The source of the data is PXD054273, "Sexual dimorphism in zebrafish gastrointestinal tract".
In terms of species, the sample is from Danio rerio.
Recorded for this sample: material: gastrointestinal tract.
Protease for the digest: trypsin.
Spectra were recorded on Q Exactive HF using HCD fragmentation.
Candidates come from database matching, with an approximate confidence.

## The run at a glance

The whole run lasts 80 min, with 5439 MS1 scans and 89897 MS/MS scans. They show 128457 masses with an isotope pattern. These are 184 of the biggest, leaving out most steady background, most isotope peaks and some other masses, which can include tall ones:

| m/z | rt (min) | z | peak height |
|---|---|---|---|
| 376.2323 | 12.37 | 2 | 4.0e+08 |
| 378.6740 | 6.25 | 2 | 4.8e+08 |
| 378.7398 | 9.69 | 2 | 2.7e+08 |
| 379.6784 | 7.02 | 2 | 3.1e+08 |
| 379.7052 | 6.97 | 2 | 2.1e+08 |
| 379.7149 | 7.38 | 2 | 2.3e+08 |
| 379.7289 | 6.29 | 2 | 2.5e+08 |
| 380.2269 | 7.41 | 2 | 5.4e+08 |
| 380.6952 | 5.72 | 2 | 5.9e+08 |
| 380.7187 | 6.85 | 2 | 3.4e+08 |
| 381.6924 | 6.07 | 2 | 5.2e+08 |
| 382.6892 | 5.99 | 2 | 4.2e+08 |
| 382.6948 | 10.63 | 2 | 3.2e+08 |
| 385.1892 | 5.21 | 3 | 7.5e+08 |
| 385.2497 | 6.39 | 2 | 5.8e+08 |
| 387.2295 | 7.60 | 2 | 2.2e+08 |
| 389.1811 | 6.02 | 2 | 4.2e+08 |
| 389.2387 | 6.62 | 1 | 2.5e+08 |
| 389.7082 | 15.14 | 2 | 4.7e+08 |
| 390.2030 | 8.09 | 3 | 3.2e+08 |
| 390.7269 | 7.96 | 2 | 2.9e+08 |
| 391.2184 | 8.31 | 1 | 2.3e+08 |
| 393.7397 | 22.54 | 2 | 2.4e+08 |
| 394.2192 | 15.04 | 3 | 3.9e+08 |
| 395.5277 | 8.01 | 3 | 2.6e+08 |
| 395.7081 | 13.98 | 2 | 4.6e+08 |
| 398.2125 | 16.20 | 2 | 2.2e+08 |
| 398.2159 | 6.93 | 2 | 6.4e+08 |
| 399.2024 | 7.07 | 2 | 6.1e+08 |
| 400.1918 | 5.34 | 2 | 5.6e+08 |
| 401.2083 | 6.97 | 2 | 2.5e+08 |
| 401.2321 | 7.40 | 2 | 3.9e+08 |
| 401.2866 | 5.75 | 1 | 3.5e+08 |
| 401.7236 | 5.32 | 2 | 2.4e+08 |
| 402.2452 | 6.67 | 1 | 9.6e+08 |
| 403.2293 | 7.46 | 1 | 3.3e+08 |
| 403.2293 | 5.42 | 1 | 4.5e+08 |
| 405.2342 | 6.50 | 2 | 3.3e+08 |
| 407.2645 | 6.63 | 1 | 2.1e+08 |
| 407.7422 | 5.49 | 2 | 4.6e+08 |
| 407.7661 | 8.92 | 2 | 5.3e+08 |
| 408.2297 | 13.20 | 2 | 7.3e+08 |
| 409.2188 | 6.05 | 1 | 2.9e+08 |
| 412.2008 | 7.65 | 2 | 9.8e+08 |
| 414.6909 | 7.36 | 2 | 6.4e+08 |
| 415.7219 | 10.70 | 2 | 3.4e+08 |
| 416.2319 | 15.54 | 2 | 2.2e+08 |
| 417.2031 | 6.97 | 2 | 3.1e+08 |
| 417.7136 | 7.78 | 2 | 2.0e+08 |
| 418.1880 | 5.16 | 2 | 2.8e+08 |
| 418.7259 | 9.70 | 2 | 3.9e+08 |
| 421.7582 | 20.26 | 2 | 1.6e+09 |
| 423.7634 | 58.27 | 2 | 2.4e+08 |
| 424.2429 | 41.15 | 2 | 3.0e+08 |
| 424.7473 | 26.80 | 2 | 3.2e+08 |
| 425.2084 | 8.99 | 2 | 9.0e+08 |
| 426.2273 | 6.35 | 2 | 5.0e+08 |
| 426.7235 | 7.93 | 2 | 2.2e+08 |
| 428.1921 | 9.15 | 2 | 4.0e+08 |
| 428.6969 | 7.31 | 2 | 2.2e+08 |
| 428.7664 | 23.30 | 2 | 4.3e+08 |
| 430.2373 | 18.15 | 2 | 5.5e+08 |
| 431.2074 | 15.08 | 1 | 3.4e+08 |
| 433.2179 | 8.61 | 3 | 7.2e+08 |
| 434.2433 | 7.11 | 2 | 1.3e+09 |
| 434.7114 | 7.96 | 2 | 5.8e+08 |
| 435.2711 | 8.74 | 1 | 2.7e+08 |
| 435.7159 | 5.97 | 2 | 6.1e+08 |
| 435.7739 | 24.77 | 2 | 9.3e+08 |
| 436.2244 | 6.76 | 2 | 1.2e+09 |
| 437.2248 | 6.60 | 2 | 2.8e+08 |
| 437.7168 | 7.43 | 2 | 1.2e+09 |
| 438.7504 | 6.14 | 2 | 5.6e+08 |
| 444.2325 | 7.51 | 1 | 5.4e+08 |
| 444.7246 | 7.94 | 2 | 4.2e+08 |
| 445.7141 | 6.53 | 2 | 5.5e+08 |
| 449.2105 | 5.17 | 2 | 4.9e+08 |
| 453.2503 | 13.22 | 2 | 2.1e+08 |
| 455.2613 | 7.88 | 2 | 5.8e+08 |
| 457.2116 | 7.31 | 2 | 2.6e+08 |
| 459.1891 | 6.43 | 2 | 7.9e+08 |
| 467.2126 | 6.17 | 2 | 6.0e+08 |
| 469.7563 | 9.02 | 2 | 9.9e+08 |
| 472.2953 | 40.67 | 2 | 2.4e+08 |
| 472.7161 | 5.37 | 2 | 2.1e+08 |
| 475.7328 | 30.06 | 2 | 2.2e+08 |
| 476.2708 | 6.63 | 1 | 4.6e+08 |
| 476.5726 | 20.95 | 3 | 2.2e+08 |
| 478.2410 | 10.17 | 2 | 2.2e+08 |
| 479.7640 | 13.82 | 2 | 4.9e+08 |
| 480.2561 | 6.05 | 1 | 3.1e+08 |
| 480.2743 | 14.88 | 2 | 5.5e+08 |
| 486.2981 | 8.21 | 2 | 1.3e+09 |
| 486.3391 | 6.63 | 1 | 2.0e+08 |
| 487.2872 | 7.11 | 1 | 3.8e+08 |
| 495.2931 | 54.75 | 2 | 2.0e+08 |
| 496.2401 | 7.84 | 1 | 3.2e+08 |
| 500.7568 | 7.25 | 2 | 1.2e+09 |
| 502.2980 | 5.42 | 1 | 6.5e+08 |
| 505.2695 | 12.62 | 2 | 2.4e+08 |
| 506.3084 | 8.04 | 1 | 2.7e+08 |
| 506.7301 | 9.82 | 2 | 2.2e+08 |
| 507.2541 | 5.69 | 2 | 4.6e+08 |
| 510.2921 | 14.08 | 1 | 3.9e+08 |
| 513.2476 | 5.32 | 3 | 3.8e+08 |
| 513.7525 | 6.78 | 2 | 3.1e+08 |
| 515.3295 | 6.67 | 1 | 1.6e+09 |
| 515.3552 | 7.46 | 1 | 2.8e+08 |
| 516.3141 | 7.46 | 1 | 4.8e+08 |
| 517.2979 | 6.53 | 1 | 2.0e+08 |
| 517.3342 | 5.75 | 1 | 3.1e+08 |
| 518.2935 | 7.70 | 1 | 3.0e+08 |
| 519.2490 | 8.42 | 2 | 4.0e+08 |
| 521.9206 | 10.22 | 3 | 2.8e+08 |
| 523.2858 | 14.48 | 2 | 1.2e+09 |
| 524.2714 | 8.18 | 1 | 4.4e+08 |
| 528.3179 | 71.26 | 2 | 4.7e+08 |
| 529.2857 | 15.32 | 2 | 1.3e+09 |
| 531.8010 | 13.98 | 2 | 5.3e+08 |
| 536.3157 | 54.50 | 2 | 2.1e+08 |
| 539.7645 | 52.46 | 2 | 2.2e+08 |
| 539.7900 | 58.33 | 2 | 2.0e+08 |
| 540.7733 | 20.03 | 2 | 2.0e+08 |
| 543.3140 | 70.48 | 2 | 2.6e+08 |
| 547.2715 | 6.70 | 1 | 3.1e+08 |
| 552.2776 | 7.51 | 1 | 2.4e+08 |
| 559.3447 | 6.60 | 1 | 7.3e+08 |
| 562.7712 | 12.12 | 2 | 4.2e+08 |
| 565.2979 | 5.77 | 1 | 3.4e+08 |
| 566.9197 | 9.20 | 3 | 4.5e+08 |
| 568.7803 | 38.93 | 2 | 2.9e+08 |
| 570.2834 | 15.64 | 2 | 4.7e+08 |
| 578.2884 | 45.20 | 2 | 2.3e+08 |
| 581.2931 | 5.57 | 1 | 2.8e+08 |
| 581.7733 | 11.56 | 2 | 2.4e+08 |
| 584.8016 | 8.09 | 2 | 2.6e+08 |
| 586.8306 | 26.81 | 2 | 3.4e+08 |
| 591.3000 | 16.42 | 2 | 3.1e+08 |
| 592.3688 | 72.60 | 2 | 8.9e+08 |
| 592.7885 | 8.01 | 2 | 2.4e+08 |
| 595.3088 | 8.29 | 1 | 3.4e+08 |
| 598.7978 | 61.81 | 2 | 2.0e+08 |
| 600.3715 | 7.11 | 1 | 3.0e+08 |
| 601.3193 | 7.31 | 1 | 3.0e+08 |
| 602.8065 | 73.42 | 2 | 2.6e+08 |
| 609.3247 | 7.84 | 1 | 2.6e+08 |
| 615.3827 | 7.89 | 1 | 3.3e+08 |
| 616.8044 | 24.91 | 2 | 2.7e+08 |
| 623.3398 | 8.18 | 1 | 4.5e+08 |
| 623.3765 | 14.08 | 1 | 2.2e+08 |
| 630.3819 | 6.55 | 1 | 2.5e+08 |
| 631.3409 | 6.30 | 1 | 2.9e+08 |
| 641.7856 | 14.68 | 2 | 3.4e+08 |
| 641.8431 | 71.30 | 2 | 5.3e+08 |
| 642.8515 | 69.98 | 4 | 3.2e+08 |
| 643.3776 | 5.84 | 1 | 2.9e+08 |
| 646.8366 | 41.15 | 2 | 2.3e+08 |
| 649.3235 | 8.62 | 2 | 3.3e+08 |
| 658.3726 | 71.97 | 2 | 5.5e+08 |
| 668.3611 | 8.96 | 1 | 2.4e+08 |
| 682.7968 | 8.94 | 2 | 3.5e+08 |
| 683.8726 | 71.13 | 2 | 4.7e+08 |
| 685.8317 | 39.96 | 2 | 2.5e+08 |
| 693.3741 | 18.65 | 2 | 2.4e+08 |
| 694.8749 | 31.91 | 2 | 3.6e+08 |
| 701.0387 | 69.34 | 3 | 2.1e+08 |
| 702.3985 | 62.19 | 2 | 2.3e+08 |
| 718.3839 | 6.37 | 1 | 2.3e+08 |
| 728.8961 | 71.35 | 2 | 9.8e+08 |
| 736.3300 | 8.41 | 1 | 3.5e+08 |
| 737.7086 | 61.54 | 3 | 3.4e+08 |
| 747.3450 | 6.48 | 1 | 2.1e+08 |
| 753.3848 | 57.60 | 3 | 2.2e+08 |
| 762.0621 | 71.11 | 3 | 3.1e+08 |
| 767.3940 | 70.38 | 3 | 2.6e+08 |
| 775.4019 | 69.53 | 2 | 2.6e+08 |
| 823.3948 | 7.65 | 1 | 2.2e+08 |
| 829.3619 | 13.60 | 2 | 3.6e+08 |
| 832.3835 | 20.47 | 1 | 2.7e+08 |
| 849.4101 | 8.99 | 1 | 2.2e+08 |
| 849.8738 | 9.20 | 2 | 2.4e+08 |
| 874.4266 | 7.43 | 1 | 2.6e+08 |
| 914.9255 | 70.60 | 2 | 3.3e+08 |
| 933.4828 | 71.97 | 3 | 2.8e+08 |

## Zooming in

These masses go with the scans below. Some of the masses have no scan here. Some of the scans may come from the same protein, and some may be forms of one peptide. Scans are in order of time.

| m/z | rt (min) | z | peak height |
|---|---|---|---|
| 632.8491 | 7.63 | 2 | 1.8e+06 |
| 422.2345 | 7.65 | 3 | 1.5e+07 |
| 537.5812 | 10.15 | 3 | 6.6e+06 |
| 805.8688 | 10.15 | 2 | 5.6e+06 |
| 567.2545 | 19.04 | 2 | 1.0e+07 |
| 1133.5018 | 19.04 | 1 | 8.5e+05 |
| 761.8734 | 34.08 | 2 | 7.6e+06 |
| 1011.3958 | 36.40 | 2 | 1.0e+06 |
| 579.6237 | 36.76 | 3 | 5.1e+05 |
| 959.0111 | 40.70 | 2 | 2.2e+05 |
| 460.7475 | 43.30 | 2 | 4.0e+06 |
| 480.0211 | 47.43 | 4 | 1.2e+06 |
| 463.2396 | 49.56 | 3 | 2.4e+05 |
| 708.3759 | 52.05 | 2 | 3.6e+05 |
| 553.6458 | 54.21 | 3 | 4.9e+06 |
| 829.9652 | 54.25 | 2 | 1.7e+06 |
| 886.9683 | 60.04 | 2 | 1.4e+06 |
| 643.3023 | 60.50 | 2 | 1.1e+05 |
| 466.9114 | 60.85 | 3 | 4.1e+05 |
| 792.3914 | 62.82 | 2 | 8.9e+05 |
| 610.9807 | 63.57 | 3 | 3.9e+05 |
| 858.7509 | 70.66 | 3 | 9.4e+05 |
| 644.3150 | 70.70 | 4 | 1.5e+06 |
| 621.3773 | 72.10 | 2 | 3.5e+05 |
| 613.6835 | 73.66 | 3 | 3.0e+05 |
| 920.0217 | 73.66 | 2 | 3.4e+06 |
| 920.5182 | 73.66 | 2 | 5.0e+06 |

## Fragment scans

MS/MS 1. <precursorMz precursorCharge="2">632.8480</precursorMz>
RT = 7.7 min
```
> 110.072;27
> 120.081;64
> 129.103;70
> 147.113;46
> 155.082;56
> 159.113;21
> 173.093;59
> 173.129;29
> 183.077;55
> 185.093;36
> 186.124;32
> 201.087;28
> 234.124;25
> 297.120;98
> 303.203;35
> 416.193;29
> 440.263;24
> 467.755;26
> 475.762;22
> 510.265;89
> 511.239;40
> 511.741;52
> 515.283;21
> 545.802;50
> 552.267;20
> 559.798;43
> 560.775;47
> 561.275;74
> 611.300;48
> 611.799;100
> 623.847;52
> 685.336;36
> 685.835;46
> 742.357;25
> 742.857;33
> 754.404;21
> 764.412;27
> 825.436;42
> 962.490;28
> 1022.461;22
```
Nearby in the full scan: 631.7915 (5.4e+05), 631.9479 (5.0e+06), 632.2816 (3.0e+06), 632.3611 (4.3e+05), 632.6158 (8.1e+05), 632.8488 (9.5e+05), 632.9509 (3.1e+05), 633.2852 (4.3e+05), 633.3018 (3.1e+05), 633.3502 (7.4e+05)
Putative peptide: RPYSIHAHGVK
Reliability: 99%
Next best: n/a
From: ferroxidase (cp, Q7ZU12)
Explained peaks:
imm H: 110.072
y1-H2O+: 129.103
y1+: 147.113
y3+: 303.203
y4+: 440.263
b9++: 510.265
y10-H2O++: 545.802
b10++: 559.798
p-H2O++: 623.847
b6+: 754.404
b7+: 825.436
b8+: 962.490

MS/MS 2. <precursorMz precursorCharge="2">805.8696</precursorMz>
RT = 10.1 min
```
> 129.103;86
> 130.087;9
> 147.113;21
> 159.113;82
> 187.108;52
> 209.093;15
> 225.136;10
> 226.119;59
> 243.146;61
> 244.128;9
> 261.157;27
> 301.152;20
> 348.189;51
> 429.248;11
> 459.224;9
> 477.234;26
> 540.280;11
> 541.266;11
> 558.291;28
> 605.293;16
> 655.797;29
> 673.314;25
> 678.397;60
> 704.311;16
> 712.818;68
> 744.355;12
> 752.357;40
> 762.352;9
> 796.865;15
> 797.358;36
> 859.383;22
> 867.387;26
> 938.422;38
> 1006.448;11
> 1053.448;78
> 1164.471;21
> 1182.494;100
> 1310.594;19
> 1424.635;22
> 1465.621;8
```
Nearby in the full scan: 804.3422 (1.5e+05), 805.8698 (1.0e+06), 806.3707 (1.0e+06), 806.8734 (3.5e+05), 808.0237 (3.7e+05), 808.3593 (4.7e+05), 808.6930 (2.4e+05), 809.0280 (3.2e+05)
Putative peptide: SVNKEDADFQESNK
Reliability: 99%
Next best: n/a
From: ferroxidase (cp, Q7ZU12)
Explained peaks:
y1-H2O+: 129.103
y1-NH3+: 130.087
y1+: 147.113
a2+: 159.113
b2+: 187.108
y2-H2O+: 243.146
y2-NH3+: 244.128
y2+: 261.157
b3+: 301.152
y3+: 348.189
b4+: 429.248
y4-H2O+: 459.224
y4+: 477.234
b5-H2O+: 540.280
b5-NH3+: 541.266
b5+: 558.291
y5+: 605.293
y11++: 655.797
b6+: 673.314
y12-NH3++: 704.311
y12++: 712.818
b7+: 744.355
y6+: 752.357
y13++: 762.352
p-H2O++: 796.865
p-NH3++: 797.358
b8+: 859.383
y7+: 867.387
y8+: 938.422
b9+: 1006.448
y9+: 1053.448
y10-H2O+: 1164.471
y10+: 1182.494
y11+: 1310.594
y12+: 1424.635

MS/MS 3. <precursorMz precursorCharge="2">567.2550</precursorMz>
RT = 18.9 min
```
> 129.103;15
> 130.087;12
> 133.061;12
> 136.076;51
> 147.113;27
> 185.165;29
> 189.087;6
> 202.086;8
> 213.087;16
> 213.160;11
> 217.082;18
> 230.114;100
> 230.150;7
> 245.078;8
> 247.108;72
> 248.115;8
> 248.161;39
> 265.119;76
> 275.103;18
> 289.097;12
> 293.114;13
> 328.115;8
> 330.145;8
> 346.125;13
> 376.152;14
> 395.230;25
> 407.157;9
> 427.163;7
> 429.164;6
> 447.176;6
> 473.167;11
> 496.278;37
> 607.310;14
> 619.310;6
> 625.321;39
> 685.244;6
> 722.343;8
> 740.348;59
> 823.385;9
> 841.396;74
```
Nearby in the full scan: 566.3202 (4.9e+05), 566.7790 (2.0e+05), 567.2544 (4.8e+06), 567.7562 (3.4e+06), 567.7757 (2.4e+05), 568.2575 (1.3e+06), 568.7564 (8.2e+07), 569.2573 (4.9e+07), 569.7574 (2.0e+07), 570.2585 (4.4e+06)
Putative peptide: EYTDETFTK
Reliability: 99%
Next best: n/a
From: ferroxidase (cp, Q7ZU12)
Explained peaks:
y1-H2O+: 129.103
y1-NH3+: 130.087
imm Y: 136.076
y1+: 147.113
internal-TD-CO: 189.087
internal-TD: 217.082
y2-H2O+: 230.150
internal-DE: 245.078
y2+: 248.161
a2+: 265.119
b2-H2O+: 275.103
b2+: 293.114
internal-TDE-H2O: 328.115
internal-TDE: 346.125
b3-H2O+: 376.152
y3+: 395.230
internal-TDET: 447.176
y4+: 496.278
y5-H2O+: 607.310
y5+: 625.321
y6-H2O+: 722.343
y6+: 740.348
y7-H2O+: 823.385
y7+: 841.396

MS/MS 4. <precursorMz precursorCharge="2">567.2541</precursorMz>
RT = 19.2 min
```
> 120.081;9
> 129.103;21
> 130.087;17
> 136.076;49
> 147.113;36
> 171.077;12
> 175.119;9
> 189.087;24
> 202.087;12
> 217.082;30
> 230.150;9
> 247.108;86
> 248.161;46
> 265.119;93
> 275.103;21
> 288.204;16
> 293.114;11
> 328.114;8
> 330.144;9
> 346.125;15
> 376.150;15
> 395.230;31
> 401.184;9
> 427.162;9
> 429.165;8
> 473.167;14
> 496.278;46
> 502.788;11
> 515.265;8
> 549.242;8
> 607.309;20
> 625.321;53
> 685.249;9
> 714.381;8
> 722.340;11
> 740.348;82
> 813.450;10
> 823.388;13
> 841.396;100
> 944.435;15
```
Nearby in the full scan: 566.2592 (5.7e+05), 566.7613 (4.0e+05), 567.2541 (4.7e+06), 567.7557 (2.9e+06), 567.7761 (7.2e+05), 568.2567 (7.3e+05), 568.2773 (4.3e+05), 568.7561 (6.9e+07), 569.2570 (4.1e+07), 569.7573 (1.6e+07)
The same precursor as scan 3 and at about the same time. Shared peaks include scan 3's b2+, y1+, y2+, y3+, y4+, y5+, y6+ and y7+.
Putative peptide: EYTDETFTK
Reliability: 99%
Next best: n/a
From: ferroxidase (cp, Q7ZU12)
Explained peaks:
imm F: 120.081
y1-H2O+: 129.103
y1-NH3+: 130.087
imm Y: 136.076
y1+: 147.113
internal-TD-CO: 189.087
internal-TD: 217.082
y2-H2O+: 230.150
y2+: 248.161
a2+: 265.119
b2-H2O+: 275.103
b2+: 293.114
internal-TDE-H2O: 328.114
internal-TDE: 346.125
b3-H2O+: 376.150
y3+: 395.230
y4+: 496.278
y5-H2O+: 607.309
y5+: 625.321
y6-H2O+: 722.340
y6+: 740.348
y7-H2O+: 823.388
y7+: 841.396

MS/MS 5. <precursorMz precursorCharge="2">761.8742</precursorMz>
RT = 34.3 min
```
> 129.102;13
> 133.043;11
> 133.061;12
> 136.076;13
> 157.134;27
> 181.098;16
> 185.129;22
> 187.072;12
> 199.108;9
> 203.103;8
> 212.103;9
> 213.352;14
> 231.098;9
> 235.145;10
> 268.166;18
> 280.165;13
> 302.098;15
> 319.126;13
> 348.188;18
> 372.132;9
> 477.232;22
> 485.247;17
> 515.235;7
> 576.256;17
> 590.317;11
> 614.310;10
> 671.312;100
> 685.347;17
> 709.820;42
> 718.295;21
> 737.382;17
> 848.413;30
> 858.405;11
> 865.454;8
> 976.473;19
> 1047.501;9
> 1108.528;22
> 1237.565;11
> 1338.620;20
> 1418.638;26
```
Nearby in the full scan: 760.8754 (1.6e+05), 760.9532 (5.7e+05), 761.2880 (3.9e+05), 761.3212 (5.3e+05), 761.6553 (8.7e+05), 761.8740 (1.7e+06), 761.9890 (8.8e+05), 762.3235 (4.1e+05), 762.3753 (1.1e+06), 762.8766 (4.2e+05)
Putative peptide: ALTEDQQFIESNK
Reliability: 99%
Next best: n/a
From: ferroxidase (cp, Q7ZU12)
Explained peaks:
y1-H2O+: 129.102
a2+: 157.134
b2+: 185.129
b3-H2O+: 268.166
y3+: 348.188
y4+: 477.232
y5+: 590.317
y6+: 737.382
y7-NH3+: 848.413
y8-NH3+: 976.473
y9+: 1108.528
y10+: 1237.565
y11+: 1338.620

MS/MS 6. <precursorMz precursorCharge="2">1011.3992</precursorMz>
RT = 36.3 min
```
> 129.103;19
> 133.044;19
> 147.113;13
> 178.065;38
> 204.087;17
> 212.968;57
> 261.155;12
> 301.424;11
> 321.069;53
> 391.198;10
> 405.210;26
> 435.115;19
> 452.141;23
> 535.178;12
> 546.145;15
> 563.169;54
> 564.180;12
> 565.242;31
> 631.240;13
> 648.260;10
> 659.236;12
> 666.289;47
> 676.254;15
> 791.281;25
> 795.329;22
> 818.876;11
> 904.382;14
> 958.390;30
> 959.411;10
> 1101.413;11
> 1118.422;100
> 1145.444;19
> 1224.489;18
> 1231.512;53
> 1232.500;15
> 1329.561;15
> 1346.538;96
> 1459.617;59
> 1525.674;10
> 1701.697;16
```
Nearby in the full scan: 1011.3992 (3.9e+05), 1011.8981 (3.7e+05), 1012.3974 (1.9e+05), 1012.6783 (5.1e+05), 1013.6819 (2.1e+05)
Putative peptide: C[Carbamidomethyl]C[Carbamidomethyl]NQLDIC[Carbamidomethyl]YETC[Carbamidomethyl]GSNK
Reliability: 99%
Next best: n/a
From: Group XIIB secretory phospholipase A2-like protein (pla2g12b, F1R147)
Explained peaks:
y1-H2O+: 129.103
a1+: 133.044
y1+: 147.113
y2+: 261.155
b2+: 321.069
y4+: 405.210
b3+: 435.115
a4+: 535.178
b4-NH3+: 546.145
b4+: 563.169
y5+: 565.242
a5+: 648.260
b5-NH3+: 659.236
y6+: 666.289
b5+: 676.254
b6+: 791.281
y7+: 795.329
y8+: 958.390
y9-NH3+: 1101.413
y9+: 1118.422
y10+: 1231.512
y11+: 1346.538
y12+: 1459.617
y14+: 1701.697

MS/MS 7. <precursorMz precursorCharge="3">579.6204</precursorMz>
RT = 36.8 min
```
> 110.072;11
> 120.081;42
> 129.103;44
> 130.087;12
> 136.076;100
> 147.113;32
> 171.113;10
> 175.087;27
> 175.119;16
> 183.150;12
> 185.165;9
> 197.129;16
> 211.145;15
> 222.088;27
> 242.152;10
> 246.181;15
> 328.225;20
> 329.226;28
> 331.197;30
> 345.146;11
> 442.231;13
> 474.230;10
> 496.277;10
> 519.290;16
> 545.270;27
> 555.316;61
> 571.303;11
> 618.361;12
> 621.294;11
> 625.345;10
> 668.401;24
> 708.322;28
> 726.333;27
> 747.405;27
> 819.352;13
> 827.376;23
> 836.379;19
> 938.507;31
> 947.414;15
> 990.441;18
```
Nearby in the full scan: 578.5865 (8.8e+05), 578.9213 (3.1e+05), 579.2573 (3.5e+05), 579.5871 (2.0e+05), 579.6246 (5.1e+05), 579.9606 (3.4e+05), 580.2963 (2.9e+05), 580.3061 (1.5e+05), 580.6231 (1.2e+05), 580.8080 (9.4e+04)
Putative peptide: KVQYVEYTDDTFTK
Reliability: 99%
Next best: n/a
From: ferroxidase (cp, Q7ZU12)
Explained peaks:
imm F: 120.081
y1-H2O+: 129.103
y1-NH3+: 130.087
imm Y: 136.076
y1+: 147.113
b2-NH3+: 211.145
y4+: 496.277
b4+: 519.290
b5+: 618.361
b10++: 621.294
y6-H2O+: 708.322
y6+: 726.333
b6+: 747.405
y7+: 827.376
y8+: 990.441

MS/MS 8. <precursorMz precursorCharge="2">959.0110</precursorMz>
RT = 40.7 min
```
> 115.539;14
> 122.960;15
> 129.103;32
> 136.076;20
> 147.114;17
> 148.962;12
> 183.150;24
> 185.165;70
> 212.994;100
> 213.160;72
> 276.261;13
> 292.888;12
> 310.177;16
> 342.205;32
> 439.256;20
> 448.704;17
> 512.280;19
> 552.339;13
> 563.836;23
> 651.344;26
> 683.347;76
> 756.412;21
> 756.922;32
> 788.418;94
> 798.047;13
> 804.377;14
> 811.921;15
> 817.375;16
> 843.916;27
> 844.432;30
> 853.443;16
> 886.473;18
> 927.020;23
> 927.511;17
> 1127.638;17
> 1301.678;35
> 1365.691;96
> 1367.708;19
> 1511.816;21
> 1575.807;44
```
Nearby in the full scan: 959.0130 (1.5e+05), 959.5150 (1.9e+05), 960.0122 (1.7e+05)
Putative peptide: VIEPLPAAM[Oxidation]VRPDTTYK
Reliability: 90%
Next best: n/a
From: ferroxidase (cp, Q7ZU12)
Explained peaks:
y1-H2O+: 129.103
imm Y: 136.076
y1+: 147.114
a2+: 185.165
b2+: 213.160
y2+: 310.177
b3+: 342.205
b4+: 439.256
y4+: 512.280
b5+: 552.339
y12++: 683.347
y14-CH4SO++: 756.412
y14++: 788.418
y15-NH3++: 844.432
p-CH4SO++: 927.020
y12+: 1365.691
y14+: 1575.807

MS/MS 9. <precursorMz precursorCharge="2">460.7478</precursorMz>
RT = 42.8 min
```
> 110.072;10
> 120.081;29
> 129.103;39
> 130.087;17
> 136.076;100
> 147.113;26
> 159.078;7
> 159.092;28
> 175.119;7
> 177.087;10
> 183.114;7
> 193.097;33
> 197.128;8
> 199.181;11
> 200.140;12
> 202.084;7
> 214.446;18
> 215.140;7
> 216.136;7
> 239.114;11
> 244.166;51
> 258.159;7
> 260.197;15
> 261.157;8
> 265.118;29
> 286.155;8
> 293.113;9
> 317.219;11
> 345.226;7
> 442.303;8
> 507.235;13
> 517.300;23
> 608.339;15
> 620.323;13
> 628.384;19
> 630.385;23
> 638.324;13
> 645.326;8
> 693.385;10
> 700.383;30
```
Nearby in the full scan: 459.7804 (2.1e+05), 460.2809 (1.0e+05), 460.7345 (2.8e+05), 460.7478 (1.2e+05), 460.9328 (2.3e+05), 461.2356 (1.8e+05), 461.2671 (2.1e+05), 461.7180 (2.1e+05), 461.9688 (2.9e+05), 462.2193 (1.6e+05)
Putative peptide: YEWVVPK
Reliability: 95%
Next best: n/a
From: ferroxidase (cp, Q7ZU12)
Explained peaks:
y1-H2O+: 129.103
y1-NH3+: 130.087
imm Y: 136.076
y1+: 147.113
imm W: 159.092
internal-VP: 197.128
y2+: 244.166
internal-WV-CO: 258.159
a2+: 265.118
internal-WV: 286.155
b2+: 293.113
y4+: 442.303
y5+: 628.384

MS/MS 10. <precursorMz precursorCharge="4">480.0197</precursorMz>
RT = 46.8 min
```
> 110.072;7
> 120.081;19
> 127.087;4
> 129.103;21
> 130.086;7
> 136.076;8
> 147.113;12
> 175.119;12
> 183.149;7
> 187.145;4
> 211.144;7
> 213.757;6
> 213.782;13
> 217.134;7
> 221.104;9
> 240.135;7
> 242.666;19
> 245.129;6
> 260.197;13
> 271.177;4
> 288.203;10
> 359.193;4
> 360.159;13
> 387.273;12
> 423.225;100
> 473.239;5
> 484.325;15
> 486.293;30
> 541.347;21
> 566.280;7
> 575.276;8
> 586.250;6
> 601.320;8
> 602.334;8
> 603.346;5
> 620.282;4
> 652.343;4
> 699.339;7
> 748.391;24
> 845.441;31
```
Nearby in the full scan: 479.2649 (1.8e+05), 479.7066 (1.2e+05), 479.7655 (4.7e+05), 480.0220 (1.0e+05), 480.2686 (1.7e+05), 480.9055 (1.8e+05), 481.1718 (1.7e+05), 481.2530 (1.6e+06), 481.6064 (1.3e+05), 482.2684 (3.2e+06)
Putative peptide: EKTPEEQHLGILGPVIR selected as M+1
Reliability: 90%
Next best: n/a
From: ferroxidase (cp, Q7ZU12)
Explained peaks:
imm H: 110.072
y1+: 175.119
b2-H2O+: 240.135
y4++: 242.666
y5++: 271.177
y2+: 288.203
b3+: 359.193
y3+: 387.273
y4+: 484.325
y5+: 541.347
b10-H2O++: 566.280
b10++: 575.276

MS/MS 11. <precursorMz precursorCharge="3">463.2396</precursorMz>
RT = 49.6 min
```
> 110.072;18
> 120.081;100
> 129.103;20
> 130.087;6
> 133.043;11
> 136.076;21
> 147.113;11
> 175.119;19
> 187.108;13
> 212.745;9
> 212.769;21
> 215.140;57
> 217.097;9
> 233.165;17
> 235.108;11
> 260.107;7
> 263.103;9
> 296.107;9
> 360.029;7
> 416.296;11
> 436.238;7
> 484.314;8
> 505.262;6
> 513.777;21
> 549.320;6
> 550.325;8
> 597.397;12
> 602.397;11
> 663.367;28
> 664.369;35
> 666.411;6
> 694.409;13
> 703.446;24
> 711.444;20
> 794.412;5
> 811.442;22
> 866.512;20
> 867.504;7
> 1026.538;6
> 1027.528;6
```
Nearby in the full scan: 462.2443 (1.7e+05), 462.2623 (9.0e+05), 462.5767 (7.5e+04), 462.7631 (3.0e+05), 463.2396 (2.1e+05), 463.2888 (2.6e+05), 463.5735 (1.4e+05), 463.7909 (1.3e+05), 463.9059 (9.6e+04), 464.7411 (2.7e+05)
Putative peptide: FDVC[Carbamidomethyl]YTSVLKR
Reliability: 99%
Next best: n/a
From: Phosphoglycerate mutase (pgam2, Q7T3G4)
Explained peaks:
imm F: 120.081
imm C(cam): 133.043
imm Y: 136.076
y1+: 175.119
a2+: 235.108
b2+: 263.103
y3+: 416.296
y8-NH3++: 505.262
y8++: 513.777
y5+: 602.397
y6+: 703.446
y7+: 866.512
y8+: 1026.538

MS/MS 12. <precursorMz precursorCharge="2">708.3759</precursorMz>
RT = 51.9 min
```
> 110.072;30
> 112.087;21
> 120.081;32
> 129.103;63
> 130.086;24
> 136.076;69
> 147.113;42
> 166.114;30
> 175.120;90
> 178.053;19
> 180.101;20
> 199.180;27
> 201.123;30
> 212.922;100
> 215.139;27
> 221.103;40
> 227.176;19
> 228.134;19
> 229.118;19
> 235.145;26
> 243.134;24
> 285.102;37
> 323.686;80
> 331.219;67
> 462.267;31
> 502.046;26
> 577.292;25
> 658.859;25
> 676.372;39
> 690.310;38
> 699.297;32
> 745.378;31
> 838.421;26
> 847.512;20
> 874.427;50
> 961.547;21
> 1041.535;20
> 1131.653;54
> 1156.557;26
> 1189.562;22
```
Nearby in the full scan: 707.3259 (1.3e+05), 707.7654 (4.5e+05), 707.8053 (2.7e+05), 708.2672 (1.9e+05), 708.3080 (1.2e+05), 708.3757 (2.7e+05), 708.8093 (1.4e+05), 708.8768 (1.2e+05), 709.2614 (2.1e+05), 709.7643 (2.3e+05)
Putative peptide: M[Oxidation]HGINGLVFGNLK
Reliability: 99%
Next best: n/a
From: ferroxidase (cp, Q7ZU12)
Explained peaks:
imm H: 110.072
imm F: 120.081
y1-H2O+: 129.103
y1-NH3+: 130.086
y1+: 147.113
b2-CH4SO+: 221.103
b2+: 285.102
b8+: 838.421
y8+: 847.512
y9+: 961.547
y11+: 1131.653
b11+: 1156.557

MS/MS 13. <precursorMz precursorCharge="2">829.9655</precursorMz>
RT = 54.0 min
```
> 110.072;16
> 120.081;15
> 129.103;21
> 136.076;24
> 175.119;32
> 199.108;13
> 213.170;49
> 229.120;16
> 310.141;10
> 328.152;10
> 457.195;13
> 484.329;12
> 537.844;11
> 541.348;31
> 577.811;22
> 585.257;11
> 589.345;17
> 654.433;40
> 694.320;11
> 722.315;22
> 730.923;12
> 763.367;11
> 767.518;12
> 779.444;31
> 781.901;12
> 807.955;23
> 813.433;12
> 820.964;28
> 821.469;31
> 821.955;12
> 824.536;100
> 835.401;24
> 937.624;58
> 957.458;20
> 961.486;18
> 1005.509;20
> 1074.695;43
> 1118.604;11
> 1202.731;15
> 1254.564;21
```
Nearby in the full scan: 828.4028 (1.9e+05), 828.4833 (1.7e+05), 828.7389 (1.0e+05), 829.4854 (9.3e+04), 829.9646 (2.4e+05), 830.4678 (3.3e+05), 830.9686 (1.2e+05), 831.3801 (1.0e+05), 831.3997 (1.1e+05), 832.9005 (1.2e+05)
Putative peptide: TPEEQHLGILGPVIR
Reliability: 99%
Next best: n/a
From: ferroxidase (cp, Q7ZU12)
Explained peaks:
imm H: 110.072
y1+: 175.119
b2+: 199.108
b3-H2O+: 310.141
b3+: 328.152
b4+: 457.195
y4+: 484.329
y10++: 537.844
y5+: 541.348
b5+: 585.257
y6+: 654.433
a6+: 694.320
b6+: 722.315
y13++: 730.923
y7+: 767.518
y14++: 779.444
p-H2O++: 820.964
p-NH3++: 821.469
y8+: 824.536
b7+: 835.401
y9+: 937.624
b9+: 1005.509
y10+: 1074.695
b10+: 1118.604
y11+: 1202.731

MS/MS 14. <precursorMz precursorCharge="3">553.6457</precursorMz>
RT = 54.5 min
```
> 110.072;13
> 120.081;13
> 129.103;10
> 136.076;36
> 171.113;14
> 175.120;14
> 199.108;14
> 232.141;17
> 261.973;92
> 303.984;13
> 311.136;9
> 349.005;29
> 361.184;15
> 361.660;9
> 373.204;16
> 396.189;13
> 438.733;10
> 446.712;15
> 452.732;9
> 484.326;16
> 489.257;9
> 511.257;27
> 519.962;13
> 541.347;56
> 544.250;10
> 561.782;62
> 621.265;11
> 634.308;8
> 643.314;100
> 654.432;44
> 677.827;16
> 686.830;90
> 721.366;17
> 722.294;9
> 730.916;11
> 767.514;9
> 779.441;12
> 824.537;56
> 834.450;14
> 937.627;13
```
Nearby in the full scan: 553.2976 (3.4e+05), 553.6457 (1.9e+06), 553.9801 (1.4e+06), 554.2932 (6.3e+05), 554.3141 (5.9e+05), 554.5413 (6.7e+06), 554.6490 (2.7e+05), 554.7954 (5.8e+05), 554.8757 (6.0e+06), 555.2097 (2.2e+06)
Same neutral mass as scan 13, in a different charge state and at about the same time. Recurring here: scan 13's y4+, y5+, y6+, y7+, y8+, y9+, y13++ and y14++.
Putative peptide: TPEEQHLGILGPVIR
Reliability: 99%
Next best: n/a
From: ferroxidase (cp, Q7ZU12)
Explained peaks:
imm H: 110.072
a2+: 171.113
y1+: 175.120
b2+: 199.108
b6++: 361.660
b8++: 446.712
y4+: 484.326
y14+++: 519.962
y5+: 541.347
internal-PEEQH: 621.265
y6+: 654.432
y13++: 730.916
y7+: 767.514
y14++: 779.441
y8+: 824.537
y9+: 937.627

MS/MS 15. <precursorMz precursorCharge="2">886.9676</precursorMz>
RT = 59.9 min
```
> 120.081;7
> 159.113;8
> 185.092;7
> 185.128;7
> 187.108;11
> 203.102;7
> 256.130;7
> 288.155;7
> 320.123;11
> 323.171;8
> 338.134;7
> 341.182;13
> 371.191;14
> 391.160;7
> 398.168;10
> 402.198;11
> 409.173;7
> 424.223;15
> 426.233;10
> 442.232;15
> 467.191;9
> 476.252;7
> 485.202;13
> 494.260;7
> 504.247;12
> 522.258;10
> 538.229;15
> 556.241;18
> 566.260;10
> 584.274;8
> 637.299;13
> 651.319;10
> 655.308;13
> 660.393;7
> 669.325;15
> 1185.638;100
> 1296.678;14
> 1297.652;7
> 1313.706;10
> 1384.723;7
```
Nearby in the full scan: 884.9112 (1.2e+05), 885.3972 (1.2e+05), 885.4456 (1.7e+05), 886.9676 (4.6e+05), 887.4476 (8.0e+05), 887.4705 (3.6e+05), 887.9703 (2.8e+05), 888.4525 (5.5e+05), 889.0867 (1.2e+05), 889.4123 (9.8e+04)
Putative peptide: SVTTAQPLDEASLAELK
Reliability: 90%
Next best: n/a
From: ATP synthase peripheral stalk subunit OSCP, mitochondrial (atp5po, Q6DRD1)
Explained peaks:
a2+: 159.113
b2+: 187.108
b3+: 288.155
b4-H2O+: 371.191
internal-TTAQ: 402.198
b5-H2O+: 442.232
y6+: 660.393
y11+: 1185.638
y12-NH3+: 1296.678
y12+: 1313.706

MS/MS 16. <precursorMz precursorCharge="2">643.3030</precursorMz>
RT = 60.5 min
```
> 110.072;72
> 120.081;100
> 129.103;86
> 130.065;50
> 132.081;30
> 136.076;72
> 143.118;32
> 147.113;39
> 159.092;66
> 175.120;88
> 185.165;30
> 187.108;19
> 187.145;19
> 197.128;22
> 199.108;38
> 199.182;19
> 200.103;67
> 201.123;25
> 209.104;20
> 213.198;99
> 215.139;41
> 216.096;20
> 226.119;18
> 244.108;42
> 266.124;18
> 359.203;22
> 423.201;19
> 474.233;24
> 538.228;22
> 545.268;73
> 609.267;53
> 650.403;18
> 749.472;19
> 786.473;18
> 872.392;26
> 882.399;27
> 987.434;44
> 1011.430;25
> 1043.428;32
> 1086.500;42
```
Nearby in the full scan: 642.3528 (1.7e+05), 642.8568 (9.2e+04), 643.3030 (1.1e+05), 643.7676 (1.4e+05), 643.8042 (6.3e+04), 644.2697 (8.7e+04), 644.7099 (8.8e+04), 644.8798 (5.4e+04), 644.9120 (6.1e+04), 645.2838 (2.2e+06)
Putative peptide: AQVDWFSNYR
Reliability: 90%
Next best: n/a
From: Mitochondrial inner membrane protease ATP23 homolog (atp23, A4IGF3)
Explained peaks:
imm F: 120.081
imm Y: 136.076
imm W: 159.092
y1+: 175.120
b2+: 200.103
y7+: 987.434
y8+: 1086.500

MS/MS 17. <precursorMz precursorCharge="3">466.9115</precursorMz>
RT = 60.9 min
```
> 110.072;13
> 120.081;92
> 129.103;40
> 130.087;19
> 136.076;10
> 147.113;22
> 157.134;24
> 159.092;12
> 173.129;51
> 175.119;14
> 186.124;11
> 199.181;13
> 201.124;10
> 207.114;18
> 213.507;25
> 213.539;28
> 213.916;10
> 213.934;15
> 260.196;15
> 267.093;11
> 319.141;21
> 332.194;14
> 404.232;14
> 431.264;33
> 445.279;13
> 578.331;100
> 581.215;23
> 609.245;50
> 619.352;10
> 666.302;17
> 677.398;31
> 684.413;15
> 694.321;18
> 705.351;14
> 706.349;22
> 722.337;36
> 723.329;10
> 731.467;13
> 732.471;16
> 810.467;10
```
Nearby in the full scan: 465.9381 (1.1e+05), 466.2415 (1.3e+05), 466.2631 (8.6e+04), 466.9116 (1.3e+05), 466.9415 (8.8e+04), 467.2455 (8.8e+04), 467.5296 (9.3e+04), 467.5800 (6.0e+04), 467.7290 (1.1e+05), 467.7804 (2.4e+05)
Putative peptide: M[Oxidation]HGIN[Ammonia-loss]GLVFGNLK
Reliability: 70%
Next best: n/a
From: ferroxidase (cp, Q7ZU12), if the peptide is right
Explained peaks:
imm H: 110.072
imm F: 120.081
y1-H2O+: 129.103
y1-NH3+: 130.087
y1+: 147.113
y2+: 260.196
b2-H2O+: 267.093
internal-FGN: 319.141
y4+: 431.264
y5+: 578.331
b6+: 609.245
y6+: 677.398
b7+: 722.337

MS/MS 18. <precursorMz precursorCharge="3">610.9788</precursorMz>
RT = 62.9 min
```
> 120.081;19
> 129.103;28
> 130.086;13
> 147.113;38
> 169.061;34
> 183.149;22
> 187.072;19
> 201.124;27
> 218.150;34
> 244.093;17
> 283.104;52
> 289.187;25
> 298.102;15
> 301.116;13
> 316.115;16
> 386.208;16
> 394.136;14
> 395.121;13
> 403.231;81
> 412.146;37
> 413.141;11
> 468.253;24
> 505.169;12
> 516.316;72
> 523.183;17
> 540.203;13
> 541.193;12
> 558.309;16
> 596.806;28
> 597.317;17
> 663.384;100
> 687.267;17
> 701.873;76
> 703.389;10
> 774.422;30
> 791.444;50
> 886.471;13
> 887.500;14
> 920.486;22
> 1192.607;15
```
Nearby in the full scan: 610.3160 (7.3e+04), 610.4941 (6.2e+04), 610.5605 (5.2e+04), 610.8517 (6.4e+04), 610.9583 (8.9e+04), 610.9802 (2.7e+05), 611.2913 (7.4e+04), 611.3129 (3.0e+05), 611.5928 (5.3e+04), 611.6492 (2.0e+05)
Putative peptide: EGELPIC[Carbamidomethyl]ESLKDTIAR
Reliability: 90%
Next best: n/a
From: Phosphoglycerate mutase (pgam2, Q7T3G4)
Explained peaks:
b2-H2O+: 169.061
b2+: 187.072
b3-H2O+: 298.102
b3+: 316.115
y10++: 596.806
y12++: 701.873
y10+: 1192.607

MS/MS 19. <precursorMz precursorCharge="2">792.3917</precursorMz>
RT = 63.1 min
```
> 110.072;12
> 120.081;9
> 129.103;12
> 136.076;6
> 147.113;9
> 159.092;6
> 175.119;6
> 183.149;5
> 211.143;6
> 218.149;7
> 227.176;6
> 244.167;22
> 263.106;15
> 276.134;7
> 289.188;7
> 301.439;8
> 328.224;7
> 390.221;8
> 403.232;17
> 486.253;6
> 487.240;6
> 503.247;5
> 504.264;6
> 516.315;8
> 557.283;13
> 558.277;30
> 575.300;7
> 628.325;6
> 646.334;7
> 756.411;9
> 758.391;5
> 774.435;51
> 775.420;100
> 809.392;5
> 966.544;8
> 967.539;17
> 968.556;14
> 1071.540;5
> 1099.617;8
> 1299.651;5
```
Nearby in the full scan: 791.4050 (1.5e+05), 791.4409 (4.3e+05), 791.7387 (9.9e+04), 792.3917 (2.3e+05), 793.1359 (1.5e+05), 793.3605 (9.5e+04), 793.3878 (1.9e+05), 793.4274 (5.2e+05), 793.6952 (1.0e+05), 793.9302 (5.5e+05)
Putative peptide: PGETQTYTWYLPK
Reliability: 60%
Next best: n/a
From: ferroxidase (cp, Q7ZU12), if the peptide is right
Explained peaks:
y1-H2O+: 129.103
imm Y: 136.076
y1+: 147.113
imm W: 159.092
y2+: 244.167
y8+: 1071.540

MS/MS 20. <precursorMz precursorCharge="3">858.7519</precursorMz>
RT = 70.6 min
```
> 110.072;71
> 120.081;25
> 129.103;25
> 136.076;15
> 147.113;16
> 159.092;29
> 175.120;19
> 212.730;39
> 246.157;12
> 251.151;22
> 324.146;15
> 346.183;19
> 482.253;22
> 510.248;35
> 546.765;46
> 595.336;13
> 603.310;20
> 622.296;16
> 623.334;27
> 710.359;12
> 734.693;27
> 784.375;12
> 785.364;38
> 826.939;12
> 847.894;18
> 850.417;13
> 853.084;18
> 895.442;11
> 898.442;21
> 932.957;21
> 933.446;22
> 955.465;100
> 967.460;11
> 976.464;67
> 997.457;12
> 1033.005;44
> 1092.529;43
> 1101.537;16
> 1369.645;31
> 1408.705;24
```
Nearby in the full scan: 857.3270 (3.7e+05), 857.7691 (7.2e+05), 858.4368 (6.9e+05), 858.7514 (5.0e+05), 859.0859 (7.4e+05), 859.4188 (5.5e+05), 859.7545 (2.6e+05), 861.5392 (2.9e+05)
Putative peptide: VSWHLSGLGSETDIHGLYFEGNR
Reliability: 99%
Next best: n/a
From: ferroxidase (cp, Q7ZU12)
Explained peaks:
imm H: 110.072
imm F: 120.081
imm Y: 136.076
imm W: 159.092
y1+: 175.120
internal-HL: 251.151
internal-WH: 324.146
y3+: 346.183
a4+: 482.253
b4+: 510.248
y9++: 546.765
a5+: 595.336
y10++: 603.310
y5+: 622.296
b5+: 623.334
b6+: 710.359
y20+++: 734.693
y6+: 785.364
y15++: 847.894
p-NH3+++: 853.084
b17++: 895.442
y7+: 898.442
y17++: 932.957
y8+: 955.465
y18-H2O++: 967.460
y18++: 976.464
y19++: 1033.005
y9+: 1092.529
y20++: 1101.537
b13+: 1369.645

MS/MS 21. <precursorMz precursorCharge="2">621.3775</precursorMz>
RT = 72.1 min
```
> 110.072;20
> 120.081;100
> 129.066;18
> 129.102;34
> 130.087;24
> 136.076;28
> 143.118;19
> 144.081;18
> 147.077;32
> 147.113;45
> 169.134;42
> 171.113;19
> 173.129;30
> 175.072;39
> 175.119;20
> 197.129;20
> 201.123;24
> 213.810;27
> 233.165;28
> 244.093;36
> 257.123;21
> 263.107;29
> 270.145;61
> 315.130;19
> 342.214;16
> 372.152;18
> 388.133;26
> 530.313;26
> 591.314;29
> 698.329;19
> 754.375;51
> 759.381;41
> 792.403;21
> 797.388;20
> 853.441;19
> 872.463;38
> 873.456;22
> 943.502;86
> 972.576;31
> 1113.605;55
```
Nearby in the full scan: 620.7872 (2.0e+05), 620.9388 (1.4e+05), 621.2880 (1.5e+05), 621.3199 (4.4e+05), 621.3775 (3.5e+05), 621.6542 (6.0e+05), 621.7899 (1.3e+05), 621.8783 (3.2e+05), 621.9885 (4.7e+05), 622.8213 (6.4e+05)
Putative peptide: LGVDLGNLLLSK
Reliability: 90%
Next best: n/a
From: Porphobilinogen deaminase (hmbsb, A0A8M2B3W7)
Explained peaks:
y1-H2O+: 129.102
y1-NH3+: 130.087
a2+: 143.118
y1+: 147.113
b2+: 171.113
y9+: 972.576

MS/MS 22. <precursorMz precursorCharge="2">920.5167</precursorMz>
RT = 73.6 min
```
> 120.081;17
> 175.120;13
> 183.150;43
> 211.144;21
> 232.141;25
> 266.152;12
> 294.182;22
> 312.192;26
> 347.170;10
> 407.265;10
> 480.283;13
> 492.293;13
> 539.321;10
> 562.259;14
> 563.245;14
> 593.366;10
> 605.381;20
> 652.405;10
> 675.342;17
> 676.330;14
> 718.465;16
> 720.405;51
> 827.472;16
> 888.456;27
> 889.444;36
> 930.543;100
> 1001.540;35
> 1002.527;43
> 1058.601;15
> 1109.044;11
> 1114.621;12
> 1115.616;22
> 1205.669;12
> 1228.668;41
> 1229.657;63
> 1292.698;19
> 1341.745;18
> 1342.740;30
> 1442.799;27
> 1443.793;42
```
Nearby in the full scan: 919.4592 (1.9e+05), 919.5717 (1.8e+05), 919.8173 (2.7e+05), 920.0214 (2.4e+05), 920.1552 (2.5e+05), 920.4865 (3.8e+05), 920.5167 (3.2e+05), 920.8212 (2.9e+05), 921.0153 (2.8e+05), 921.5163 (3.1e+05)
Putative peptide: VSPITINLINVLSEN[Deamidated]GR
Reliability: 98%
Next best: n/a
From: ATP synthase peripheral stalk subunit OSCP, mitochondrial (atp5po, Q6DRD1)
Explained peaks:
y1+: 175.120
y2+: 232.141
b3-H2O+: 266.152
internal-PIT-H2O: 294.182
internal-PIT: 312.192
y3+: 347.170
b5-H2O+: 480.283
internal-PITIN: 539.321
y5+: 563.245
b6-H2O+: 593.366
internal-PITINL: 652.405
y6+: 676.330
y15++: 827.472
y8+: 889.444
y9+: 1002.527
y10+: 1115.616
y11+: 1229.657
y12+: 1342.740
y13+: 1443.793

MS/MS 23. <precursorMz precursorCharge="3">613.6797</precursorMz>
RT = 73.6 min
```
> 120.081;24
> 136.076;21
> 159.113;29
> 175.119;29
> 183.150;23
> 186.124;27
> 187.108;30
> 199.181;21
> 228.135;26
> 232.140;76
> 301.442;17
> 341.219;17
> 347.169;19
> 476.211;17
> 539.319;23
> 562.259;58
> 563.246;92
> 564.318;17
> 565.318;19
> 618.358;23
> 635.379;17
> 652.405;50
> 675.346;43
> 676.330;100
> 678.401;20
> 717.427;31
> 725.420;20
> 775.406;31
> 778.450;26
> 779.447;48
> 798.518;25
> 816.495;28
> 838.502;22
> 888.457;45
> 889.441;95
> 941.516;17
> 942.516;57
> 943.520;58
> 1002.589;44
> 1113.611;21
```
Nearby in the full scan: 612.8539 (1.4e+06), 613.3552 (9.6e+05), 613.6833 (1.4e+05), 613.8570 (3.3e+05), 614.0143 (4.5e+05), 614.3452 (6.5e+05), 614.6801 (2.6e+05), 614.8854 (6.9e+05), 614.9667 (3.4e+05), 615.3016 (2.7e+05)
Against scan 22, this peptide measures about 1.00 Da lighter. Shared peaks include scan 22's y1+ and y2+. Shifted by that mass: scan 22's y8+ to 888.457.
Putative peptide: VSPITINLINVLSENGR
Reliability: 90%
Next best: n/a
From: ATP synthase peripheral stalk subunit OSCP, mitochondrial (atp5po, Q6DRD1)
Explained peaks:
a2+: 159.113
y1+: 175.119
b2+: 187.108
y2+: 232.140
internal-INL: 341.219
internal-PITIN: 539.319
y5+: 562.259
internal-PITINL: 652.405
y6+: 675.346
b7+: 725.420
y14++: 778.450
b8+: 838.502
y8+: 888.457

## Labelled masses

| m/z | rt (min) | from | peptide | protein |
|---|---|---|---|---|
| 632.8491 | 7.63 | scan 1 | RPYSIHAHGVK | ferroxidase (Q7ZU12) |
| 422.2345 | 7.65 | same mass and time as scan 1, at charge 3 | RPYSIHAHGVK | ferroxidase (Q7ZU12) |
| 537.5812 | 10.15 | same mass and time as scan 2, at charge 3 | SVNKEDADFQESNK | ferroxidase (Q7ZU12) |
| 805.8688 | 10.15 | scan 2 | SVNKEDADFQESNK | ferroxidase (Q7ZU12) |
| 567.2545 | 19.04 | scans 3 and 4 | EYTDETFTK | ferroxidase (Q7ZU12) |
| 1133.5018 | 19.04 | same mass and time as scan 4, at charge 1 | EYTDETFTK | ferroxidase (Q7ZU12) |
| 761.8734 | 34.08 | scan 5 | ALTEDQQFIESNK | ferroxidase (Q7ZU12) |
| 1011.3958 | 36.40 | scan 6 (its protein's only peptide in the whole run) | C[Carbamidomethyl]C[Carbamidomethyl]NQLDIC[Carbamidomethyl]YETC[Carbamidomethyl]GSNK | pla2g12b (rests on one peptide) |
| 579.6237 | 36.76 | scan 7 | KVQYVEYTDDTFTK | ferroxidase (Q7ZU12) |
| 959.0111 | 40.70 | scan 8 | VIEPLPAAM[Oxidation]VRPDTTYK | ferroxidase (Q7ZU12) |
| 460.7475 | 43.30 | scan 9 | YEWVVPK | ferroxidase (Q7ZU12) |
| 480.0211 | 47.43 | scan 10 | EKTPEEQHLGILGPVIR selected as M+1 | ferroxidase (Q7ZU12) |
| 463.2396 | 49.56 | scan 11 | FDVC[Carbamidomethyl]YTSVLKR | pgam2 |
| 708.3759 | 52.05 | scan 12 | M[Oxidation]HGINGLVFGNLK | ferroxidase (Q7ZU12) |
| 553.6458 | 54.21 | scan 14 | TPEEQHLGILGPVIR | ferroxidase (Q7ZU12) |
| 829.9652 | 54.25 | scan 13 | TPEEQHLGILGPVIR | ferroxidase (Q7ZU12) |
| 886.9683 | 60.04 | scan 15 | SVTTAQPLDEASLAELK | atp5po |
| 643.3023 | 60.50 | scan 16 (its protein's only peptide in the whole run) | AQVDWFSNYR | atp23 (rests on one peptide) |
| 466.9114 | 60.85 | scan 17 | M[Oxidation]HGIN[Ammonia-loss]GLVFGNLK (uncertain) | ferroxidase (Q7ZU12), if the peptide is right |
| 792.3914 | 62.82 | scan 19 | PGETQTYTWYLPK (uncertain) | ferroxidase (Q7ZU12), if the peptide is right |
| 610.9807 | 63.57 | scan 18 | EGELPIC[Carbamidomethyl]ESLKDTIAR | pgam2 |
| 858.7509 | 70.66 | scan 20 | VSWHLSGLGSETDIHGLYFEGNR | ferroxidase (Q7ZU12) |
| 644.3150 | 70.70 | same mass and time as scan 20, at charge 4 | VSWHLSGLGSETDIHGLYFEGNR | ferroxidase (Q7ZU12) |
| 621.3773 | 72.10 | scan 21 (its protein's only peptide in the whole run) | LGVDLGNLLLSK | hmbsb (rests on one peptide) |
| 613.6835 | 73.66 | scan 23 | VSPITINLINVLSENGR | atp5po |
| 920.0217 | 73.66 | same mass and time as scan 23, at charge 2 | VSPITINLINVLSENGR | atp5po |
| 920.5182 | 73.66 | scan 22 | VSPITINLINVLSEN[Deamidated]GR | atp5po |

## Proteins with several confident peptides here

- Scans 1, 2, 3, 4, 5, 7, 8, 9, 10, 12, 13, 14 and 20: 11 peptides of ferroxidase (cp, Q7ZU12). These scans cover residues 423-436, 439-455, 514-537, 619-632, 655-677, 799-807, 843-853 and 959-984 of its 1087 residues. Scans 17 and 19 may belong here too.
- Scans 11 and 18: 2 peptides of Phosphoglycerate mutase (pgam2, Q7T3G4). These scans cover residues 53-63 and 148-163 of its 255 residues.
- Scans 15, 22 and 23: 2 peptides of ATP synthase peripheral stalk subunit OSCP, mitochondrial (atp5po, Q6DRD1). These scans cover residues 98-114 and 139-155 of its 209 residues.